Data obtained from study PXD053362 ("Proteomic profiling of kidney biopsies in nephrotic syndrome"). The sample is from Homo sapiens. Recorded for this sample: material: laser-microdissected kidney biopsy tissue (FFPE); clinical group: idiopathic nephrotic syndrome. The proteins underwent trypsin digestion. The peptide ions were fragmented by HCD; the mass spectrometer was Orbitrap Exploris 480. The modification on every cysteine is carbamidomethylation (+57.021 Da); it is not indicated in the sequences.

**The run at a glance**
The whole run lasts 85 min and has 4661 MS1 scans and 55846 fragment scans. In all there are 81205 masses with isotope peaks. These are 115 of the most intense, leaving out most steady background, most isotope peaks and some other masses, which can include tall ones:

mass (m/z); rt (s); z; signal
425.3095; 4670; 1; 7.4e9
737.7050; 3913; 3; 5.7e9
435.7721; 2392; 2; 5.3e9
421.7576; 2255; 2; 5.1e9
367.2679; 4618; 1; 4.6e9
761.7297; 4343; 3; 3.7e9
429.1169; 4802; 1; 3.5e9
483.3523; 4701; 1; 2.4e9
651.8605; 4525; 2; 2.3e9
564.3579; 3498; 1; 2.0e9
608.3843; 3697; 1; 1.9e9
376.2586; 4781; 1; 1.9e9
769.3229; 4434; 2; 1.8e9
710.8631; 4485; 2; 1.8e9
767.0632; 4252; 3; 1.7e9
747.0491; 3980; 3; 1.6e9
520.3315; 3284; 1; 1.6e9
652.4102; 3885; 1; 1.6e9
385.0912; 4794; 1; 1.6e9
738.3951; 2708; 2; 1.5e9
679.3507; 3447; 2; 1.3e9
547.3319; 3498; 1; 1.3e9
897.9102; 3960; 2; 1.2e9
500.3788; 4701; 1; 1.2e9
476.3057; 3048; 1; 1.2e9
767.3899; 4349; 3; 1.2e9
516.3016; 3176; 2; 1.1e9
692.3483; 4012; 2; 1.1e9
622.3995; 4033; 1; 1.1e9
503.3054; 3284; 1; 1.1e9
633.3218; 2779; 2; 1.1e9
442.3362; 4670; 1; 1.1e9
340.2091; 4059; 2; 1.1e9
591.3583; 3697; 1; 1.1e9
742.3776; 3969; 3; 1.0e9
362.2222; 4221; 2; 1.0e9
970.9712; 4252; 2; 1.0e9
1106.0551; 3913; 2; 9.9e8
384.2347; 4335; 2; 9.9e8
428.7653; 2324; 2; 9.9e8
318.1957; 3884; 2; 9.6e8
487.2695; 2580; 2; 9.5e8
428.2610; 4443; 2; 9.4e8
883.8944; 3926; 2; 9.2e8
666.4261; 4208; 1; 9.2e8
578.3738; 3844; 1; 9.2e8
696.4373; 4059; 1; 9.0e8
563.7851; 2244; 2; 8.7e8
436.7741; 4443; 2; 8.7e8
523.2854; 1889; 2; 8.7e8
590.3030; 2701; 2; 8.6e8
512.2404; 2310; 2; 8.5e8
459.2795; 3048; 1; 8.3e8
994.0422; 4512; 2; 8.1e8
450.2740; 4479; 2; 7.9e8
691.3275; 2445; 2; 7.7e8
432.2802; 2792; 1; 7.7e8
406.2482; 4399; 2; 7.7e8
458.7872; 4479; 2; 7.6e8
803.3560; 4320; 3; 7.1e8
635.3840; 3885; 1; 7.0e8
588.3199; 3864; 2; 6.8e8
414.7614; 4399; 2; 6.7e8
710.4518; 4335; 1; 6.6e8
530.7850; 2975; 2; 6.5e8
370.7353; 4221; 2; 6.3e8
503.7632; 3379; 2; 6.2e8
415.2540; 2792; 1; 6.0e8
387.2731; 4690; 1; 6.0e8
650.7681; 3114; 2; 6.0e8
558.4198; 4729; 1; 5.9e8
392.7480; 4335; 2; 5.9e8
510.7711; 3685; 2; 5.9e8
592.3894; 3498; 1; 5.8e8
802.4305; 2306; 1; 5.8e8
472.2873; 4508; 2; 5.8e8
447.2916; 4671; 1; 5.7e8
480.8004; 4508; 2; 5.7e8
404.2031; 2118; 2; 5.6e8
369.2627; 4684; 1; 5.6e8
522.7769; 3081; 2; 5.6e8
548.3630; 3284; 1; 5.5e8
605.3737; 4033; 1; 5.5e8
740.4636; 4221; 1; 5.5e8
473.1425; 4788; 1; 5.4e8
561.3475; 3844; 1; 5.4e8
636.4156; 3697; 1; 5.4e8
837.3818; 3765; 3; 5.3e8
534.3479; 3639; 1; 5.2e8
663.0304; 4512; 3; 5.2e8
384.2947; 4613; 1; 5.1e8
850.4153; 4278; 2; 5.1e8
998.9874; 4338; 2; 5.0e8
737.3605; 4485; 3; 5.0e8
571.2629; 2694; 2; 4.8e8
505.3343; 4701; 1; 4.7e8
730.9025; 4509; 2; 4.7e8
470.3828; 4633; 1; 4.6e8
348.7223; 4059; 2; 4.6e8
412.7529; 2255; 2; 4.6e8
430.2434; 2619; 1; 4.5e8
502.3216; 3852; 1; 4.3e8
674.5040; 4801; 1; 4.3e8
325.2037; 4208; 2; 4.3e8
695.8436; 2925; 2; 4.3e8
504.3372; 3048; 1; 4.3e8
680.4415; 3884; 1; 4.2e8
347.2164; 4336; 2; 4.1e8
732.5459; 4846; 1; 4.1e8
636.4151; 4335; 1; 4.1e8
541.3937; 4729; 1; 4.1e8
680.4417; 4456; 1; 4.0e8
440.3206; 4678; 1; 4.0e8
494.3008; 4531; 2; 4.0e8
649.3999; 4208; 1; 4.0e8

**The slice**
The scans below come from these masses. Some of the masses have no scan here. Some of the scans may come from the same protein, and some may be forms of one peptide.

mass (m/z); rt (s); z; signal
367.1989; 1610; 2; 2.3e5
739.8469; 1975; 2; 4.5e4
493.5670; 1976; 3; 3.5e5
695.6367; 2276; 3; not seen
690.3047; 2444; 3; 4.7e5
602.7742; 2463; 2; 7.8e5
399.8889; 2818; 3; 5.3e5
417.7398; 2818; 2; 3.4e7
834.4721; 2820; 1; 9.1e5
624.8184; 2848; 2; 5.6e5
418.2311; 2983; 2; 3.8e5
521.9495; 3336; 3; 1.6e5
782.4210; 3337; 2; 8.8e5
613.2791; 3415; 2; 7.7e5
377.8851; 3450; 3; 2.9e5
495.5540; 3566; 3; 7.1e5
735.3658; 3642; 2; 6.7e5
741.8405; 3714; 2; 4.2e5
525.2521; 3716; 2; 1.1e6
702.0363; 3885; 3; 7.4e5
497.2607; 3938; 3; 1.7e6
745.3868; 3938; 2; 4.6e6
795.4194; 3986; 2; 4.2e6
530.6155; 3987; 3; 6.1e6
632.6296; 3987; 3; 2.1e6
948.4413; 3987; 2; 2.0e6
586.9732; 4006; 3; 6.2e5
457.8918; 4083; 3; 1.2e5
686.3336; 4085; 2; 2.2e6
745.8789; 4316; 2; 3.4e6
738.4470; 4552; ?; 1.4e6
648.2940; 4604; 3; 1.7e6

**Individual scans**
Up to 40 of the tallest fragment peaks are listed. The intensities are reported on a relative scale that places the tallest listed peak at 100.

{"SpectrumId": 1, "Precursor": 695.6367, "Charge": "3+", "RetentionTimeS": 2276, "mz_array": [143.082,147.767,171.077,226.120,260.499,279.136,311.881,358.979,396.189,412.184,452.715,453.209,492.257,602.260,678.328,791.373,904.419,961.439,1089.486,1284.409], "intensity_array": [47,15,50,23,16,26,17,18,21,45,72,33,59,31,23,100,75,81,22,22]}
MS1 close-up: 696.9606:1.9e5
Peptide call: GP(ox)P(ox)GAP(ox)GEMGPQGP(ox)P(ox)GEP(ox)GFR (unlikely)
Fragment assignments: 791.37 y7, 961.44 y9, 904.42 y8, 452.72 y8++, 492.26 y4, 171.08 b2, 143.08 a2, 412.18 b5, 226.12 int. PQ, 678.33 y6, 1089.49 y10, 396.19 y7++

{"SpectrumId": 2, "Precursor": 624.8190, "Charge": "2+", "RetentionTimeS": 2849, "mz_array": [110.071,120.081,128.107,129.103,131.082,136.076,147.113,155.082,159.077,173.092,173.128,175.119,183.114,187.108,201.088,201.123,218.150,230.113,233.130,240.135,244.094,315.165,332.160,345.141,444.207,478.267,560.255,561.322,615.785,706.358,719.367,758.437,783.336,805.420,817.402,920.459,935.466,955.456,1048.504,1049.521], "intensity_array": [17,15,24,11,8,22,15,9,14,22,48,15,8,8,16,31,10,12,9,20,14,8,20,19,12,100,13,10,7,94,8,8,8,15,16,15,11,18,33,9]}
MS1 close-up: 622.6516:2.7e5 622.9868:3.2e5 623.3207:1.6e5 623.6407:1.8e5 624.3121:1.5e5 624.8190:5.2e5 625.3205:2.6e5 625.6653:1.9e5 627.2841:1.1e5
Peptide call: VTGADVPMPYAK (confident)
Fragment assignments: 478.27 y4, 706.36 y6, 173.13 a2, 1048.50 y10, 201.12 b2, 136.08 imm(Y), 332.16 int. PYA, 240.14 b3-H2O, 345.14 int. TGAD, 920.46 y8, 147.11 y1, 805.42 y7, 159.08 int. TG, 244.09 int. GAD, 560.26 int. PMPYA, 230.11 int. TGA, 444.21 b5, 129.10 y1-H2O, 218.15 y2, 131.08 int. TG-CO, 183.11 b2-H2O

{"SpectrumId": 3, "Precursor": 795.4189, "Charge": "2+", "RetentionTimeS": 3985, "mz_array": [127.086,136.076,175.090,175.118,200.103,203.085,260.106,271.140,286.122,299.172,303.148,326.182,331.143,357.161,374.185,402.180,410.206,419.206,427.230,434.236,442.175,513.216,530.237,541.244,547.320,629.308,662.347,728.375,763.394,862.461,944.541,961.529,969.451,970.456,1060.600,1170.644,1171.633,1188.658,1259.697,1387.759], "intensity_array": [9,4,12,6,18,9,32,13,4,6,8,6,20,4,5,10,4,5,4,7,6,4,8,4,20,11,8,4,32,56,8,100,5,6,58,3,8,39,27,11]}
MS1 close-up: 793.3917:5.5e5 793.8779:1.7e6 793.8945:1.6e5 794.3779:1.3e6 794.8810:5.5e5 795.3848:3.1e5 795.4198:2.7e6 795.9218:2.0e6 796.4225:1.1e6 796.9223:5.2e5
Peptide call: AMGAAQVVVTDLSATR (confident)
Fragment assignments: 961.53 y9, 1060.60 y10, 862.46 y8, 1188.66 y11, 763.39 y7, 260.11 b3, 1259.70 y12, 331.14 b4, 547.32 y5, 200.10 int. AQ, 271.14 int. AAQ, 175.09 a2, 1387.76 y14, 629.31 b7, 402.18 b5, 203.09 b2, 303.15 a4, 662.35 y6, 1171.63 y11-NH3, 530.24 b6, 434.24 y4, 299.17 int. AQV, 175.12 y1, 374.19 a5, 728.38 b8, 513.22 b6-NH3, 1170.64 y11-H2O

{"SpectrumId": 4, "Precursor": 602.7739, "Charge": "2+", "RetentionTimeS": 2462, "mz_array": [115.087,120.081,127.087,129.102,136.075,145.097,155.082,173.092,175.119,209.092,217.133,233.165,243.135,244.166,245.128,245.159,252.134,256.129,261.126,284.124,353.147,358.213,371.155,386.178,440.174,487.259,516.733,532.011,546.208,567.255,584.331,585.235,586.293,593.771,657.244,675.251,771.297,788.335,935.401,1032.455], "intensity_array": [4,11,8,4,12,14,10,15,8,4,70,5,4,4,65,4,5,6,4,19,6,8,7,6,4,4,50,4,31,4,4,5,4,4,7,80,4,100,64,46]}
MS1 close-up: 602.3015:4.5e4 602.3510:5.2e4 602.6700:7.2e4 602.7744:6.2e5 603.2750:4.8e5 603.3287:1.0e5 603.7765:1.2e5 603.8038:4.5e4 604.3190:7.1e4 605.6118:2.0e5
Peptide call: ATPFIECN(-nh3)GGR (likely)
Fragment assignments: 788.34 y7, 675.25 y6, 217.13 int. PF-CO, 245.13 int. PF, 935.40 y8, 516.73 y9++, 1032.46 y9, 546.21 y5, 173.09 b2, 145.10 a2, 120.08 imm(F), 155.08 b2-H2O, 358.21 int. PFI, 175.12 y1, 657.24 y6-H2O, 386.18 y4, 252.13 b3-H2O, 593.77 precursor-H2O++, 567.26 y10++, 243.14 int. IE

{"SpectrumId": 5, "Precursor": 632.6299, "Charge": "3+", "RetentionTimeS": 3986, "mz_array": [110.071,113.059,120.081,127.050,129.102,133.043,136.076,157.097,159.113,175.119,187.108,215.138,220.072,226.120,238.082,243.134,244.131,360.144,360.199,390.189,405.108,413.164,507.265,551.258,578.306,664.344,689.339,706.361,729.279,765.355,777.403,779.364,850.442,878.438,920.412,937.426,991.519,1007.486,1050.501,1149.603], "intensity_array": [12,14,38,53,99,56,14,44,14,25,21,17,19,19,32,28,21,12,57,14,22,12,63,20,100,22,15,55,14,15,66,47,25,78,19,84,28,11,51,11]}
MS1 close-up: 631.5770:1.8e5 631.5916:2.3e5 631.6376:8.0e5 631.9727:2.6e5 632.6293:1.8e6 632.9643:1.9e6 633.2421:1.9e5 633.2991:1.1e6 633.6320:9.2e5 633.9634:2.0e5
Peptide call: GVSVDECVLCAQAFGQR (confident)
Fragment assignments: 578.31 y5, 129.10 a2, 937.43 y8, 777.40 y7, 507.27 y4, 360.20 y3, 133.04 imm(C(cam)), 706.36 y6, 1050.50 y9, 157.10 b2, 120.08 imm(F), 175.12 y1, 405.11 int. DEC, 187.11 int. VS, 244.13 b3, 226.12 b3-H2O, 920.41 y8-NH3, 689.34 y6-NH3, 159.11 int. VS-CO, 729.28 b7-H2O, 1149.60 y10

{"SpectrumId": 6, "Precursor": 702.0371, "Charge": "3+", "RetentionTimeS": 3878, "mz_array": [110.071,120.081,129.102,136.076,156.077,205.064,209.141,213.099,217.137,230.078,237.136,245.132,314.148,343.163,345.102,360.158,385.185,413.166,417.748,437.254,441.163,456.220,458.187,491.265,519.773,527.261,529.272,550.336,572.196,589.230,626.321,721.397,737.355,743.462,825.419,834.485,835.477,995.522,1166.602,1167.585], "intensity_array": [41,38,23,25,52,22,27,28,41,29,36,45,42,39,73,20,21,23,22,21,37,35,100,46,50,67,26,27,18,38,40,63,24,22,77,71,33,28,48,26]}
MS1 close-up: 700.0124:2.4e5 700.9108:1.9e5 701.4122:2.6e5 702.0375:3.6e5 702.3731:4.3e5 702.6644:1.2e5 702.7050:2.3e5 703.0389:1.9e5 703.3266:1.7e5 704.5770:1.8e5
Peptide call: HVTVIGGGLM(ox)GAGIAQVAAATGH (confident)
Fragment assignments: 825.42 y9, 834.49 b9, 527.26 y6, 721.40 b8, 156.08 y1, 519.77 b11++, 1166.60 b13, 491.27 b10++, 314.15 y3, 110.07 imm(H), 626.32 y7, 237.14 b2, 456.22 y5, 213.10 y2, 995.52 y11, 550.34 b5, 209.14 a2, 737.36 y8-NH3, 417.75 b9++, 205.06 int. M(ox)G, 437.25 b4, 385.19 y4

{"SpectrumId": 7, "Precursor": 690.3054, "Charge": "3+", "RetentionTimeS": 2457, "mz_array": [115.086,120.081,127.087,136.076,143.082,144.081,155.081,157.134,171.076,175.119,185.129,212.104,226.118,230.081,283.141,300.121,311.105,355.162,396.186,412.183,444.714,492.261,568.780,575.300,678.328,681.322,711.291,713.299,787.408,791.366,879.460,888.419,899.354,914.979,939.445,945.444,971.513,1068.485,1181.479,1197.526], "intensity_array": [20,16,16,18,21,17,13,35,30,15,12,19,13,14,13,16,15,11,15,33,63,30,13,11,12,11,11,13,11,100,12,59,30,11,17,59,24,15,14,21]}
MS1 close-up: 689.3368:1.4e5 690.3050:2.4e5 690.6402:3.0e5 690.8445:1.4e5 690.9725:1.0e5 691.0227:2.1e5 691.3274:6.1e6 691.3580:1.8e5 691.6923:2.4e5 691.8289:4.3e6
Peptide call: GP(ox)P(ox)GAP(ox)GEMGPQGPP(ox)GEP(ox)GFR (likely)
Fragment assignments: 791.37 y7, 444.71 y8++, 945.44 y9, 888.42 y8, 412.18 b5, 492.26 y4, 171.08 b2, 899.35 b10, 143.08 a2, 120.08 imm(F), 127.09 int. GP-CO, 300.12 int. P(ox)GE, 175.12 y1, 396.19 y7++, 1181.48 b13, 155.08 int. GP, 283.14 int. GPQ, 226.12 int. PQ, 678.33 y6, 711.29 b8, 355.16 int. P(ox)P(ox)GA

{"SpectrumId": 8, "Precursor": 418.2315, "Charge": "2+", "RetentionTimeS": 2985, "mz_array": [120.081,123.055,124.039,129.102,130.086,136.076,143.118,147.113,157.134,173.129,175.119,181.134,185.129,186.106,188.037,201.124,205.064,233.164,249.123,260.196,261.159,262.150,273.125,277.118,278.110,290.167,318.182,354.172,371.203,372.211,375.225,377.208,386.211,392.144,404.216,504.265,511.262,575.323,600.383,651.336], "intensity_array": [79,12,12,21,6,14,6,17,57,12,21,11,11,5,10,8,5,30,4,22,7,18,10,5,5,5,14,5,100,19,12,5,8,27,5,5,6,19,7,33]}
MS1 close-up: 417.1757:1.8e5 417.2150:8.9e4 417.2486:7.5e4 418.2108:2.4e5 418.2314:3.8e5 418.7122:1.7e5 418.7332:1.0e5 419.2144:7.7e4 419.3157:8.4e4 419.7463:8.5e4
Peptide call: ALFQ(deam)DIK (confident)
Fragment assignments: 120.08 imm(F), 157.13 a2, 651.34 y5, 392.14 int. FQ(deam)D, 260.20 y2, 129.10 y1-H2O, 147.11 y1, 375.23 y3, 185.13 b2, 130.09 y1-NH3, 504.27 y4

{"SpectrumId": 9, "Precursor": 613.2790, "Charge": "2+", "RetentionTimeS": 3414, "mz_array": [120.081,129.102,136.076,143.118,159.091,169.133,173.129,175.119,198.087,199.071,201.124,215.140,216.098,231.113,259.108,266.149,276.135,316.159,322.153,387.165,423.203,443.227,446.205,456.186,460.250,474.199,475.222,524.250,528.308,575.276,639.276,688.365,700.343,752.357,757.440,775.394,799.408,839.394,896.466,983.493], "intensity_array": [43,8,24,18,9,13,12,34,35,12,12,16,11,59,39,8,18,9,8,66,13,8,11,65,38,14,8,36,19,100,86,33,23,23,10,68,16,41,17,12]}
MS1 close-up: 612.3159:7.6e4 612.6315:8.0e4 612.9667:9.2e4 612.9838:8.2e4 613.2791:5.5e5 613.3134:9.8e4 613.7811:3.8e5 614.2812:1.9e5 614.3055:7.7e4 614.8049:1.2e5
Peptide call: (pyro)-QFQSLDTTM(ox)R (confident)
Fragment assignments: 575.28 y5-CH4SO, 639.28 y5, 775.39 y7-CH4SO, 387.17 b3, 456.19 b4-H2O, 231.11 a2, 120.08 imm(F), 839.39 y7, 259.11 b2, 460.25 y4-CH4SO, 524.25 y4, 198.09 int. QS-H2O, 175.12 y1, 688.37 y6-CH4SO, 752.36 y6, 276.14 int. FQ, 474.20 b4, 423.20 y3, 201.12 int. SL, 173.13 int. SL-CO, 216.10 int. QS, 446.21 a4, 322.15 y2, 475.22 y8-H2O++

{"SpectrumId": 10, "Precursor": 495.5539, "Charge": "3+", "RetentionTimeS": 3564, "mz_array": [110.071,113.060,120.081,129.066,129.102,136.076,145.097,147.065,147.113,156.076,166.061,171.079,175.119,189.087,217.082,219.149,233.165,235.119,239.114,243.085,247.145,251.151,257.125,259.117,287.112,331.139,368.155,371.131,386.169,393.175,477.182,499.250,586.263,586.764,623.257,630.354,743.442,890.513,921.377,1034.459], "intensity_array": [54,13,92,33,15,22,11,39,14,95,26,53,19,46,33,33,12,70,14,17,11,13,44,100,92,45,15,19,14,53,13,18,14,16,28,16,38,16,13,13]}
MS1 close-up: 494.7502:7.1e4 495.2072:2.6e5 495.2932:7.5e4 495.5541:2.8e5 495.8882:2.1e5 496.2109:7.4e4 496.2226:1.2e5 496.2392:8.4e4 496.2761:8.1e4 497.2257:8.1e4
Peptide call: TDPHLCDFLETH (confident)
Fragment assignments: 156.08 y1, 120.08 imm(F), 110.07 imm(H), 189.09 a2, 257.13 y2, 129.07 y2++, 217.08 b2, 623.26 int. PHLCD, 499.25 y4, 586.76 y9++ isotope, 368.16 y3-H2O, 239.11 y2-H2O, 386.17 y3, 586.26 y9++, 921.38 y7, 1034.46 y8

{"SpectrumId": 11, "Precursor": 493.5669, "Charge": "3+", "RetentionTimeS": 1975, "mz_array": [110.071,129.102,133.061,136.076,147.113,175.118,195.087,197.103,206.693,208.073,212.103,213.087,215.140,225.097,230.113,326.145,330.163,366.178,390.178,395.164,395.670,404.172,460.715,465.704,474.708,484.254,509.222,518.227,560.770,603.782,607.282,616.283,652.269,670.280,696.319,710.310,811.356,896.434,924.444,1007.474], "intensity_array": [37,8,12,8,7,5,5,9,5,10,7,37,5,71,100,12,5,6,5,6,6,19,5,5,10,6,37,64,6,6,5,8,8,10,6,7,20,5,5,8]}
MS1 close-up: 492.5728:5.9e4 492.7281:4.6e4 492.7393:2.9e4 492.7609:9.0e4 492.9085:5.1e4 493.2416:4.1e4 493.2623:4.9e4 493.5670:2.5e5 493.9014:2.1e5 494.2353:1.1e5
Peptide call: SHTSEGAHLDITPN (confident)
Fragment assignments: 230.11 y2, 225.10 b2, 518.23 b10++, 213.09 y2-NH3, 509.22 b10-H2O++, 110.07 imm(H), 404.17 b8++, 133.06 y1, 326.15 b3, 670.28 b7, 197.10 a2, 652.27 b7-H2O, 616.28 b12-H2O++, 212.10 y2-H2O, 395.16 b4-H2O, 366.18 int. HLD, 460.72 b9++, 330.16 int. DIT, 215.14 int. IT

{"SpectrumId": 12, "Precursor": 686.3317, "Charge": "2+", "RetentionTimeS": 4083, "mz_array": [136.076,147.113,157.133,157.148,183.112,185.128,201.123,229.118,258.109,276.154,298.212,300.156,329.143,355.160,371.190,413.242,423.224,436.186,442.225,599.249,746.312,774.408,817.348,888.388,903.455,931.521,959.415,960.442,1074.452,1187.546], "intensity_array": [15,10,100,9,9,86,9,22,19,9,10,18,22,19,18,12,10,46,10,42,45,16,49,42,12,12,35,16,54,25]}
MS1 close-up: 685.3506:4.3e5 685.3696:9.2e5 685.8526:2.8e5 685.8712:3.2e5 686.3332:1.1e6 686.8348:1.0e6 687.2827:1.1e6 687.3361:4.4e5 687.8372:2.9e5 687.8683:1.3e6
Peptide call: ALLDAAAFYCEK (confident)
Fragment assignments: 157.13 a2, 185.13 b2, 1074.45 y9, 817.35 y6, 436.19 y3, 746.31 y5, 599.25 y4, 888.39 y7, 959.42 y8, 1187.55 y10, 329.14 int. DAAA, 229.12 int. LD, 258.11 int. DAA, 300.16 int. LDA, 371.19 int. LDAA, 136.08 imm(Y), 413.24 b4, 147.11 y1, 298.21 b3, 201.12 int. LD-CO, 276.15 y2

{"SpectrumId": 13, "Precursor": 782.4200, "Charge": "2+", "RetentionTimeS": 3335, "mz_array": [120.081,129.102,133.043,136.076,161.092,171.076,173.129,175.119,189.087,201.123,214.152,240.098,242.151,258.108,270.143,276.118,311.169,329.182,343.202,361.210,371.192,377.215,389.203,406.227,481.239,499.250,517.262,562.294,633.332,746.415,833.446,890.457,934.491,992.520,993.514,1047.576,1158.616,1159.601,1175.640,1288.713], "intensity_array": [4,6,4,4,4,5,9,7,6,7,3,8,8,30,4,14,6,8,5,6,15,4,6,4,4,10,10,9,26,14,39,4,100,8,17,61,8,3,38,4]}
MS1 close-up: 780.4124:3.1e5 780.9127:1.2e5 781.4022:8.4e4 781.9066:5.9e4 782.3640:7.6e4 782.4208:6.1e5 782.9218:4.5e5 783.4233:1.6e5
Peptide call: TSSLQITSIANATTR (confident)
Fragment assignments: 934.49 y9, 1047.58 y10, 833.45 y8, 1175.64 y11, 258.11 b3-H2O, 633.33 y6, 371.19 b4-H2O, 746.42 y7, 276.12 b3, 517.26 b5, 499.25 b5-H2O, 173.13 int. SL-CO, 562.29 y5, 329.18 int. SLQ, 242.15 int. LQ, 1158.62 y11-NH3, 201.12 int. SL, 175.12 y1, 361.21 a4, 189.09 b2, 389.20 b4, 311.17 int. SLQ-H2O, 171.08 b2-H2O, 1288.71 y12, 377.22 y3, 161.09 a2

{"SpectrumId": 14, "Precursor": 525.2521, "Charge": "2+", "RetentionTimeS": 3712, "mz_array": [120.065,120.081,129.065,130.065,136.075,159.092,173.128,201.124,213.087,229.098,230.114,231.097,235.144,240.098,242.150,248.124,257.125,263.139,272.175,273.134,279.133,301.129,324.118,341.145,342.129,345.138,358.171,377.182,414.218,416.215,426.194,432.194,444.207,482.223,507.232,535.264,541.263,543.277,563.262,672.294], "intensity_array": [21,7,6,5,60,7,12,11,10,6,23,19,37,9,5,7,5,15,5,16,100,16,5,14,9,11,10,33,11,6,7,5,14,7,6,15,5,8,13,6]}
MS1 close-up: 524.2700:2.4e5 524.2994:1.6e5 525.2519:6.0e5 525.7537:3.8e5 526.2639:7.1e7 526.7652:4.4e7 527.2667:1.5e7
Against scan 2, the neutral mass is about 199.13 Da lighter. The peaks in common include scan 2's b2 and b5. Moved by the same mass: scan 2's y4 to 279.13 (y2 here), y6 to 507.23 (y4 here).
Peptide call: VTGADVPMPY (likely)
Fragment assignments: 279.13 y2, 136.08 imm(Y), 230.11 int. TGA, 444.21 b5, 173.13 a2, 345.14 int. TGAD, 201.12 b2, 543.28 b6, 426.19 b5-H2O, 416.22 a5, 507.23 y4

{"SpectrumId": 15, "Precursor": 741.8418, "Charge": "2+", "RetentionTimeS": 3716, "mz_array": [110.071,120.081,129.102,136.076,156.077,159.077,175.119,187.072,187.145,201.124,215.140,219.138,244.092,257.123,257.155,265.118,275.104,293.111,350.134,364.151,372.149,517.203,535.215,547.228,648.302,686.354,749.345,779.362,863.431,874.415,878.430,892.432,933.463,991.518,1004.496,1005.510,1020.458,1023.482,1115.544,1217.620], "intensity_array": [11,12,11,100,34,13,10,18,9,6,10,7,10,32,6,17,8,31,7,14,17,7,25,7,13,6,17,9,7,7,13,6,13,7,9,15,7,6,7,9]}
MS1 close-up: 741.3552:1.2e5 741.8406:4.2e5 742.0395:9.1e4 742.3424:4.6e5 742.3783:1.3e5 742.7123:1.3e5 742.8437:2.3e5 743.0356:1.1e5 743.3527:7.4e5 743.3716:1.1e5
Peptide call: GEYEAALTIYDTH (confident)
Fragment assignments: 136.08 imm(Y), 156.08 y1, 257.12 y2, 293.11 int. EY, 535.22 y4, 187.07 b2, 749.35 y6, 372.15 y3, 265.12 int. EY-CO, 364.15 int. YEA, 648.30 y5, 933.46 y8, 159.08 a2, 110.07 imm(H), 215.14 int. LT, 1004.50 y9, 187.15 int. LT-CO, 275.10 int. EY-H2O, 350.13 b3, 517.20 y4-H2O, 1115.54 y10-H2O

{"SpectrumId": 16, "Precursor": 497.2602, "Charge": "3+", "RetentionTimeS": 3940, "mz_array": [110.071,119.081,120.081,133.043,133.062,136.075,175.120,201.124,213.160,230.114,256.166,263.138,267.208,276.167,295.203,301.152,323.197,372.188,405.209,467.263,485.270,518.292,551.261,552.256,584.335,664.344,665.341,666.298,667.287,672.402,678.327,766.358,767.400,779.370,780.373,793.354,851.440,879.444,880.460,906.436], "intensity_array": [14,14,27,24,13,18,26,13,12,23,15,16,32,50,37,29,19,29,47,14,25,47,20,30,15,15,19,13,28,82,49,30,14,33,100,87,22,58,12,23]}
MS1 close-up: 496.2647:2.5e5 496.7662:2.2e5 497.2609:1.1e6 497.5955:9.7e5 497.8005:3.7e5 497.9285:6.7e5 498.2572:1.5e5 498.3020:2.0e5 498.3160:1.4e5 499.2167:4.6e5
Peptide call: TQAALVLDCLETR (confident)
Fragment assignments: 793.35 y6, 276.17 y2, 678.33 y5, 518.29 y4, 405.21 y3, 301.15 b3, 372.19 b4, 175.12 y1, 485.27 b5, 133.04 imm(C(cam)), 230.11 b2, 906.44 y7, 584.34 b6, 256.17 int. AAL, 467.26 b5-H2O

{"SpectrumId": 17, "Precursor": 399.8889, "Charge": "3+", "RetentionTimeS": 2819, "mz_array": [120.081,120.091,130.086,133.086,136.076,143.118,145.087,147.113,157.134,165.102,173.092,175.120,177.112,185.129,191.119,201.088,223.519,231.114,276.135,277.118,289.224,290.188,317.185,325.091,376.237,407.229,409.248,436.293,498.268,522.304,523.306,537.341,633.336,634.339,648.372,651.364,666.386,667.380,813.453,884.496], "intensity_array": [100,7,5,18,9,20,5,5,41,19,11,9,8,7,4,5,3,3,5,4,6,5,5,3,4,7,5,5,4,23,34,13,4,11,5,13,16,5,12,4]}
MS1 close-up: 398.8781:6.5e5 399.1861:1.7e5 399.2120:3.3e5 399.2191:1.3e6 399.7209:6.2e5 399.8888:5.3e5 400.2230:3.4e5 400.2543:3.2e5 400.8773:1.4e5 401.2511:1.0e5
Peptide call: ALEAFETFK(me)K (probable)
Fragment assignments: 120.08 imm(F), 157.13 a2, 666.39 y5, 537.34 y4, 813.45 y6, 173.09 int. EA-CO, 185.13 b2, 407.23 y6++, 289.22 y2, 648.37 y5-H2O, 147.11 y1, 436.29 y3, 201.09 int. EA, 130.09 y1-NH3, 290.19 int. FK(me), 498.27 y8-H2O++, 884.50 y7, 277.12 int. FE

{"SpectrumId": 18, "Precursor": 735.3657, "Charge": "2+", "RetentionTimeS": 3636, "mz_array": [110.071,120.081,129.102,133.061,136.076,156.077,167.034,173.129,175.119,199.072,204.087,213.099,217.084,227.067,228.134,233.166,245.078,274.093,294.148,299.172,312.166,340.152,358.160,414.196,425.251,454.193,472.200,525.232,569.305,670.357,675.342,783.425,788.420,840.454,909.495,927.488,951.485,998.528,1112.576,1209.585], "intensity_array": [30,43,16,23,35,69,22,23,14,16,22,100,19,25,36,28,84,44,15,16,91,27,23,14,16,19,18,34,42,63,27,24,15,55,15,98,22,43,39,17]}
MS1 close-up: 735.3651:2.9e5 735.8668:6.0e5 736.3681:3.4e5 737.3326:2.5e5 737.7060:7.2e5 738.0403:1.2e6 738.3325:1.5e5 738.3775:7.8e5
Peptide call: EDLNASGLTGSIVGH (confident)
Fragment assignments: 213.10 y2, 927.49 y10, 312.17 y3, 245.08 b2, 156.08 y1, 670.36 y7, 840.45 y9, 998.53 y11, 569.31 y6, 1112.58 y12, 228.13 int. LN, 525.23 b5-H2O, 110.07 imm(H), 340.15 b3-H2O, 227.07 b2-H2O, 783.43 y8, 358.16 b3, 217.08 a2, 454.19 b4-H2O, 472.20 b4, 299.17 int. LNA, 425.25 y4, 909.50 y10-H2O, 414.20 int. DLNA

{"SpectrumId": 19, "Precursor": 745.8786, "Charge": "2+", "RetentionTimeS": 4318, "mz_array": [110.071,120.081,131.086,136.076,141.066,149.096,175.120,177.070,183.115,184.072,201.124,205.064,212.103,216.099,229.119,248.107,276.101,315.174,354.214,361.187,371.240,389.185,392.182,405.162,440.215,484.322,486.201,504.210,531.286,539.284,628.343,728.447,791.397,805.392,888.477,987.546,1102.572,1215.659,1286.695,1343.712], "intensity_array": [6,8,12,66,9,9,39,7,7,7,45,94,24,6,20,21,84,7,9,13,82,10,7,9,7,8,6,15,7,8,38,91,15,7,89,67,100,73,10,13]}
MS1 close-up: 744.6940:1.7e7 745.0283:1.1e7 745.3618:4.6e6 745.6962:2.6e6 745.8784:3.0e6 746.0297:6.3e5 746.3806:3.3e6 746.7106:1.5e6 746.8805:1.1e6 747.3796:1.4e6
Peptide call: M(ox)GALDVCPFIPVR (confident)
Fragment assignments: 1102.57 y9, 205.06 b2, 728.45 y6, 888.48 y7, 276.10 b3, 371.24 y3, 1215.66 y10, 987.55 y8, 201.12 int. LD-CO, 175.12 y1, 212.10 b3-CH4SO, 248.11 a3, 229.12 int. LD, 504.21 b5, 1343.71 y12, 1286.70 y11, 389.19 b4, 141.07 b2-CH4SO, 354.21 y3-NH3, 405.16 int. CPF, 120.08 imm(F), 539.28 b6-CH4SO, 484.32 y4, 177.07 a2, 440.22 b5-CH4SO, 486.20 b5-H2O

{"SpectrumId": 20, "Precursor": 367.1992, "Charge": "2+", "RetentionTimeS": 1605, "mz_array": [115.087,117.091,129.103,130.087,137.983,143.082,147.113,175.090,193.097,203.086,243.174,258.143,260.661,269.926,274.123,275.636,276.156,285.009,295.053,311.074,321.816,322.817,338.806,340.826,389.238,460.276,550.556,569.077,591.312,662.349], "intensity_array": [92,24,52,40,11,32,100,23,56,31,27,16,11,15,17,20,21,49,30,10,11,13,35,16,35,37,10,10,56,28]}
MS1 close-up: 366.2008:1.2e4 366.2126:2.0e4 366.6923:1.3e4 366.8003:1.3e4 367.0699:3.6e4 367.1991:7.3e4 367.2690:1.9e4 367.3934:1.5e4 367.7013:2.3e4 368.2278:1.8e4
Peptide call: AAMALEK (confident)
Fragment assignments: 147.11 y1, 115.09 a2, 591.31 y5, 129.10 y1-H2O, 130.09 y1-NH3, 460.28 y4, 389.24 y3, 143.08 b2, 203.09 int. AM, 662.35 y6, 175.09 int. AM-CO, 276.16 y2, 274.12 b3, 258.14 y2-H2O

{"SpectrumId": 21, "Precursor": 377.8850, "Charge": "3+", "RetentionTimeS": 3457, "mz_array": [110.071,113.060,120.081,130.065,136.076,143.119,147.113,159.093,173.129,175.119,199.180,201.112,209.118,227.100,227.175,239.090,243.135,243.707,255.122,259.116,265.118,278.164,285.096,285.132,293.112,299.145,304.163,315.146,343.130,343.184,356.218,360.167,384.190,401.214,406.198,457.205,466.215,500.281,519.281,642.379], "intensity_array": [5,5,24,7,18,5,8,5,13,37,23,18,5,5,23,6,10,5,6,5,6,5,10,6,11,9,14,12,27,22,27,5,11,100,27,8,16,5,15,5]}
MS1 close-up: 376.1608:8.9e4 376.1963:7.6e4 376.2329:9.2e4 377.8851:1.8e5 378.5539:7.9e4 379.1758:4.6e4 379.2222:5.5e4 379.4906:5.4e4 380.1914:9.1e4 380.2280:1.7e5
Peptide call: IIEYLVPER (confident)
Fragment assignments: 401.21 y3, 175.12 y1, 356.22 b3, 406.20 int. IEY, 199.18 a2, 227.18 b2, 136.08 imm(Y), 201.11 y3++, 519.28 b4, 304.16 y2, 384.19 y3-NH3, 293.11 int. EY, 243.14 int. IE, 265.12 int. EY-CO, 500.28 y4, 227.10 int. PE

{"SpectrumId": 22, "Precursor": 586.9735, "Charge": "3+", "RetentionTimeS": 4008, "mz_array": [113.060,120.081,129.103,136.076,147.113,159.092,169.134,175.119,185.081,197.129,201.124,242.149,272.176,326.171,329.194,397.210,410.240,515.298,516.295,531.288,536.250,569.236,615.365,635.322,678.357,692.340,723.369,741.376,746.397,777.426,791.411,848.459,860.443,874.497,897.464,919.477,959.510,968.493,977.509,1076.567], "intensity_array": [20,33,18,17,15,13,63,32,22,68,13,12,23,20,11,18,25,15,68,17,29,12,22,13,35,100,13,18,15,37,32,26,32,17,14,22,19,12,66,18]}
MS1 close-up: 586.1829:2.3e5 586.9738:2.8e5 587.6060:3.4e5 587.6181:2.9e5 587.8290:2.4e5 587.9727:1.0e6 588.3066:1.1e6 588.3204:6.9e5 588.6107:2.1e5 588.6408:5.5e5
Peptide call: QLLQEEVGAVGVETMR (confident)
Fragment assignments: 692.34 y6, 791.41 y7, 175.12 y1, 536.25 y4, 919.48 y9, 741.38 b6, 897.46 b8, 635.32 y5, 723.37 b6-H2O, 968.49 b9, 242.15 b2

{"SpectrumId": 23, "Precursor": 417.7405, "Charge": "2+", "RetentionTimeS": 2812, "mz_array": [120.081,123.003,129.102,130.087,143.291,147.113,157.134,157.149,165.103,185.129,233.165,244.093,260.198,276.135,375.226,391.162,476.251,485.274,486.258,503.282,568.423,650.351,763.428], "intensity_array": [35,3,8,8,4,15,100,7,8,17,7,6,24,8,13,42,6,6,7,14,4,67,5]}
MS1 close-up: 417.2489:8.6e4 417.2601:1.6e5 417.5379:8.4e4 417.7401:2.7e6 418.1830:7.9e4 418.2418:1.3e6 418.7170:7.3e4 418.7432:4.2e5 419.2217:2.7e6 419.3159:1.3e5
Against scan 8, this peptide measures about 0.98 Da lighter. Recurring here: scan 8's b2, y1, y2 and y3. Shifted by that mass: scan 8's y4 to 503.28, y5 to 650.35.
Peptide call: ALFQDIK (confident)
Fragment assignments: 157.13 a2, 650.35 y5, 391.16 int. FQD, 120.08 imm(F), 260.20 y2, 185.13 b2, 147.11 y1, 503.28 y4, 375.23 y3, 129.10 y1-H2O, 276.14 int. FQ, 130.09 y1-NH3, 486.26 y4-NH3, 244.09 int. QD, 485.27 y4-H2O, 763.43 y6

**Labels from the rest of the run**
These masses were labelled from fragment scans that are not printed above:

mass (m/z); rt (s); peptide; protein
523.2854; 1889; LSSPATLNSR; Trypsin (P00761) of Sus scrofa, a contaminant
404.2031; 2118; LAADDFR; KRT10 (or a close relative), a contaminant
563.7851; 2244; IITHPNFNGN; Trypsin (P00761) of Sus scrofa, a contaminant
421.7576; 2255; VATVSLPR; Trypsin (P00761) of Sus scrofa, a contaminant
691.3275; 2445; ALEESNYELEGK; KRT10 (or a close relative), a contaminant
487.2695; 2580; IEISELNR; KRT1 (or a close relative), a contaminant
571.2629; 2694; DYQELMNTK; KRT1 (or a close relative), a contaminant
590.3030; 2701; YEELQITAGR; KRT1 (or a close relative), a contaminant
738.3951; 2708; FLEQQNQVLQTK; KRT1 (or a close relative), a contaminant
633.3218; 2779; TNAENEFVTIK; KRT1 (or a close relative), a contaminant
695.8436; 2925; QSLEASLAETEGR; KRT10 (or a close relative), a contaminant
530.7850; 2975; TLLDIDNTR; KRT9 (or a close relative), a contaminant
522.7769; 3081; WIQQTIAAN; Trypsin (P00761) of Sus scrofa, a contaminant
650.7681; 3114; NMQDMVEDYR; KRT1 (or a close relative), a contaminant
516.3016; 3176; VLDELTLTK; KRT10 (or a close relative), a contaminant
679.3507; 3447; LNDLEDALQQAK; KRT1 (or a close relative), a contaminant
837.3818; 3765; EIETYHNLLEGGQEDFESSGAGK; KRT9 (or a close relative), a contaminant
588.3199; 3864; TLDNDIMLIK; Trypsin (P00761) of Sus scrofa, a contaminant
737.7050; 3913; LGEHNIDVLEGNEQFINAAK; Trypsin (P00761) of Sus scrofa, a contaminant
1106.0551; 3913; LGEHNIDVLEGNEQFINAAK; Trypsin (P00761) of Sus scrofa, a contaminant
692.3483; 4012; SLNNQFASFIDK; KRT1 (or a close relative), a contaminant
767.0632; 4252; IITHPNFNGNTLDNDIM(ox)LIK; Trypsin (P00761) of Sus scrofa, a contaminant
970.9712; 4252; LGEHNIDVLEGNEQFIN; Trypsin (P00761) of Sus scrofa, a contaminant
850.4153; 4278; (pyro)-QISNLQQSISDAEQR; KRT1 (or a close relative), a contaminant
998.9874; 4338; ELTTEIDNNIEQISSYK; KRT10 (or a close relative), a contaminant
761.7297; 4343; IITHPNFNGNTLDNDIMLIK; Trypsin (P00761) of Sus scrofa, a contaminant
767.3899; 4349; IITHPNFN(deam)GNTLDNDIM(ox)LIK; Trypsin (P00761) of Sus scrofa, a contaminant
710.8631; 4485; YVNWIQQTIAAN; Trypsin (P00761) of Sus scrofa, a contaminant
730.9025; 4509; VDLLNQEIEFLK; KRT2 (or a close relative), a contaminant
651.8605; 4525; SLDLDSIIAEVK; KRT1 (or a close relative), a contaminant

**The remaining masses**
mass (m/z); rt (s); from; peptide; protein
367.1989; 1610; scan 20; AAMALEK; FTL
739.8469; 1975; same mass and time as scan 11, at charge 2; SHTSEGAHLDITPN; NDRG1
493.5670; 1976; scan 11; SHTSEGAHLDITPN; NDRG1
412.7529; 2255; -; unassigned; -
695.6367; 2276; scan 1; GP(ox)P(ox)GAP(ox)GEMGPQGP(ox)P(ox)GEP(ox)GFR (only a guess); COL4A2, if the peptide is right
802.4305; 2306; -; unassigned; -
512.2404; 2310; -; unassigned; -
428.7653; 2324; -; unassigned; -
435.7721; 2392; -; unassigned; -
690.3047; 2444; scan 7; GP(ox)P(ox)GAP(ox)GEMGPQGPP(ox)GEP(ox)GFR (uncertain); COL4A2, if the peptide is right
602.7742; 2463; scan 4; ATPFIECN(-nh3)GGR (uncertain); COL4A2, if the peptide is right
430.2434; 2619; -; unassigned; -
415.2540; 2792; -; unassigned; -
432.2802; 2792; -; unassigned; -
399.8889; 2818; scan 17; ALEAFETFK(me)K; SORD
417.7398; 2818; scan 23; ALFQDIK; FTL
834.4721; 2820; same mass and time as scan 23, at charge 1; ALFQDIK; FTL
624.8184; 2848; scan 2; VTGADVPMPYAK; PDHB
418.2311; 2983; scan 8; ALFQ(deam)DIK; FTL
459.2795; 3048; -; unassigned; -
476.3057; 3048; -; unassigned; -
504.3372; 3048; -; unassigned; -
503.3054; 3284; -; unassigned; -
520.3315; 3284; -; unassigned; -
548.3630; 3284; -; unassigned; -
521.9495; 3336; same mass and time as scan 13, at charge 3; TSSLQITSIANATTR; HADH
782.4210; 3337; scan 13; TSSLQITSIANATTR; HADH
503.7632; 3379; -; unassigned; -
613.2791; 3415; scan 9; (pyro)-QFQSLDTTM(ox)R; FTCD
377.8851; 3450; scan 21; IIEYLVPER; FTCD
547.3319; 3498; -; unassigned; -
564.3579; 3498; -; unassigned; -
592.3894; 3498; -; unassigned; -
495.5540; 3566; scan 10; TDPHLCDFLETH; FTL
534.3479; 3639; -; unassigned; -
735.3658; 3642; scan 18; EDLNASGLTGSIVGH; LDHD
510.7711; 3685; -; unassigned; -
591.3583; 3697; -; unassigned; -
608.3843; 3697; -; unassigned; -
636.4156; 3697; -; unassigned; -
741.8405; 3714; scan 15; GEYEAALTIYDTH; TTC38
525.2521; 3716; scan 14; VTGADVPMPY (uncertain); PDHB, if the peptide is right
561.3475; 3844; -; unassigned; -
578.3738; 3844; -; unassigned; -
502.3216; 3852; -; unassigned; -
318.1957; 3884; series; probably a PEG-type polymer or detergent, in a series 44.026 Da apart in neutral mass; -
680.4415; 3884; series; probably a PEG-type polymer or detergent, in a series 44.026 Da apart in neutral mass; -
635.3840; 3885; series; probably a PEG-type polymer or detergent, in a series 44.026 Da apart in neutral mass; -
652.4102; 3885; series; probably a PEG-type polymer or detergent, in a series 44.026 Da apart in neutral mass; -
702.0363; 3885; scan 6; HVTVIGGGLM(ox)GAGIAQVAAATGH; HADH
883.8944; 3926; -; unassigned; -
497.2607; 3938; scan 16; TQAALVLDCLETR; FTCD
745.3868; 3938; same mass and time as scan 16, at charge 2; TQAALVLDCLETR; FTCD
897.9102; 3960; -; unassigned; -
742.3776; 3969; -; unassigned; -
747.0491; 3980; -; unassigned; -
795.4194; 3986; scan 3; AMGAAQVVVTDLSATR; SORD
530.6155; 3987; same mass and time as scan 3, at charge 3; AMGAAQVVVTDLSATR; SORD
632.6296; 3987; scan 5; GVSVDECVLCAQAFGQR; FTCD
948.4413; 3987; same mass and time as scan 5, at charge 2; GVSVDECVLCAQAFGQR; FTCD
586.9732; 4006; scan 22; QLLQEEVGAVGVETMR; LDHD
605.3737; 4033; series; probably a PEG-type polymer or detergent, in a series 44.026 Da apart in neutral mass; -
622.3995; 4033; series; probably a PEG-type polymer or detergent, in a series 44.026 Da apart in neutral mass; -
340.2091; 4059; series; probably a PEG-type polymer or detergent, in a series 44.026 Da apart in neutral mass; -
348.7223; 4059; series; probably a PEG-type polymer or detergent, in a series 44.026 Da apart in neutral mass; -
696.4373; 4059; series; probably a PEG-type polymer or detergent, in a series 44.026 Da apart in neutral mass; -
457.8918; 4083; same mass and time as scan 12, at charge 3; ALLDAAAFYCEK; FTCD
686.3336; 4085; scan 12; ALLDAAAFYCEK; FTCD
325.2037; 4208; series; probably a PEG-type polymer or detergent, in a series 44.026 Da apart in neutral mass; -
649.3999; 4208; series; probably a PEG-type polymer or detergent, in a series 44.026 Da apart in neutral mass; -
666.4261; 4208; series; probably a PEG-type polymer or detergent, in a series 44.026 Da apart in neutral mass; -
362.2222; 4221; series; probably a PEG-type polymer or detergent, in a series 44.026 Da apart in neutral mass; -
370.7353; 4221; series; probably a PEG-type polymer or detergent, in a series 44.026 Da apart in neutral mass; -
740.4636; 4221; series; probably a PEG-type polymer or detergent, in a series 44.026 Da apart in neutral mass; -
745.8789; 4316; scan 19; M(ox)GALDVCPFIPVR; FTCD
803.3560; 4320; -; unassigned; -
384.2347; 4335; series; probably a PEG-type polymer or detergent, in a series 44.026 Da apart in neutral mass; -
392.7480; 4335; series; probably a PEG-type polymer or detergent, in a series 44.026 Da apart in neutral mass; -
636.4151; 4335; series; probably a PEG-type polymer or detergent, in a series 44.026 Da apart in neutral mass; -
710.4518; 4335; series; probably a PEG-type polymer or detergent, in a series 44.026 Da apart in neutral mass; -
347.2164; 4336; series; probably a PEG-type polymer or detergent, in a series 44.026 Da apart in neutral mass; -
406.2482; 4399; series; probably a PEG-type polymer or detergent, in a series 44.026 Da apart in neutral mass; -
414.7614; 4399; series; probably a PEG-type polymer or detergent, in a series 44.026 Da apart in neutral mass; -
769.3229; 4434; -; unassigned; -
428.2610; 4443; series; probably a PEG-type polymer or detergent, in a series 44.026 Da apart in neutral mass; -
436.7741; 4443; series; probably a PEG-type polymer or detergent, in a series 44.026 Da apart in neutral mass; -
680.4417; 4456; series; probably a PEG-type polymer or detergent, in a series 44.026 Da apart in neutral mass; -
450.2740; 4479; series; probably a PEG-type polymer or detergent, in a series 44.026 Da apart in neutral mass; -
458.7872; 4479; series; probably a PEG-type polymer or detergent, in a series 44.026 Da apart in neutral mass; -
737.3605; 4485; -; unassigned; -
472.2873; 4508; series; probably a PEG-type polymer or detergent, in a series 44.026 Da apart in neutral mass; -
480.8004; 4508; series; probably a PEG-type polymer or detergent, in a series 44.026 Da apart in neutral mass; -
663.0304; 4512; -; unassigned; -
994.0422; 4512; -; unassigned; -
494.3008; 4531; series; probably a PEG-type polymer or detergent, in a series 44.026 Da apart in neutral mass; -
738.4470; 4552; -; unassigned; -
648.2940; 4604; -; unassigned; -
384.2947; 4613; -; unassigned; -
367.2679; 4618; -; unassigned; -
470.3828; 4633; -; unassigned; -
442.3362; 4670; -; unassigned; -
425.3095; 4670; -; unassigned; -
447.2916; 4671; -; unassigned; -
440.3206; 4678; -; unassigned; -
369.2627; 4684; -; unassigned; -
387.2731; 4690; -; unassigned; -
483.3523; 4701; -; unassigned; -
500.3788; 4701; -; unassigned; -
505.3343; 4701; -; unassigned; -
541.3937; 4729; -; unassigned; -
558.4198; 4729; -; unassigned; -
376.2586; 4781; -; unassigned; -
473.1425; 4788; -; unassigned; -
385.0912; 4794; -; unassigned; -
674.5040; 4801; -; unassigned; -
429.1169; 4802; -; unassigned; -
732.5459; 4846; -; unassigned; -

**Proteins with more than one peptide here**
- Scans 3 and 17: 2 peptides of Sorbitol dehydrogenase (SORD, Q00796). These scans cover residues 194-209 and 331-340 of its 357 residues.
- Scans 5, 9, 12, 16, 19 and 21: 6 peptides of Formimidoyltransferase-cyclodeaminase (FTCD, O95954). These scans cover residues 85-114, 277-288, 321-329, 383-392 and 527-539 of its 541 residues.
- Scans 6 and 13: 2 peptides of Hydroxyacyl-coenzyme A dehydrogenase, mitochondrial (HADH, Q16836). These scans cover residues 29-51 and 148-162 of its 314 residues.
- Scans 8, 10, 20 and 23: 3 peptides of Ferritin light chain (FTL, P02792). These scans cover residues 77-83, 99-105 and 122-133 of its 175 residues.
- Scans 18 and 22: 2 peptides of Probable D-lactate dehydrogenase, mitochondrial (LDHD, Q86WU2). These scans cover residues 407-421 and 474-489 of its 507 residues.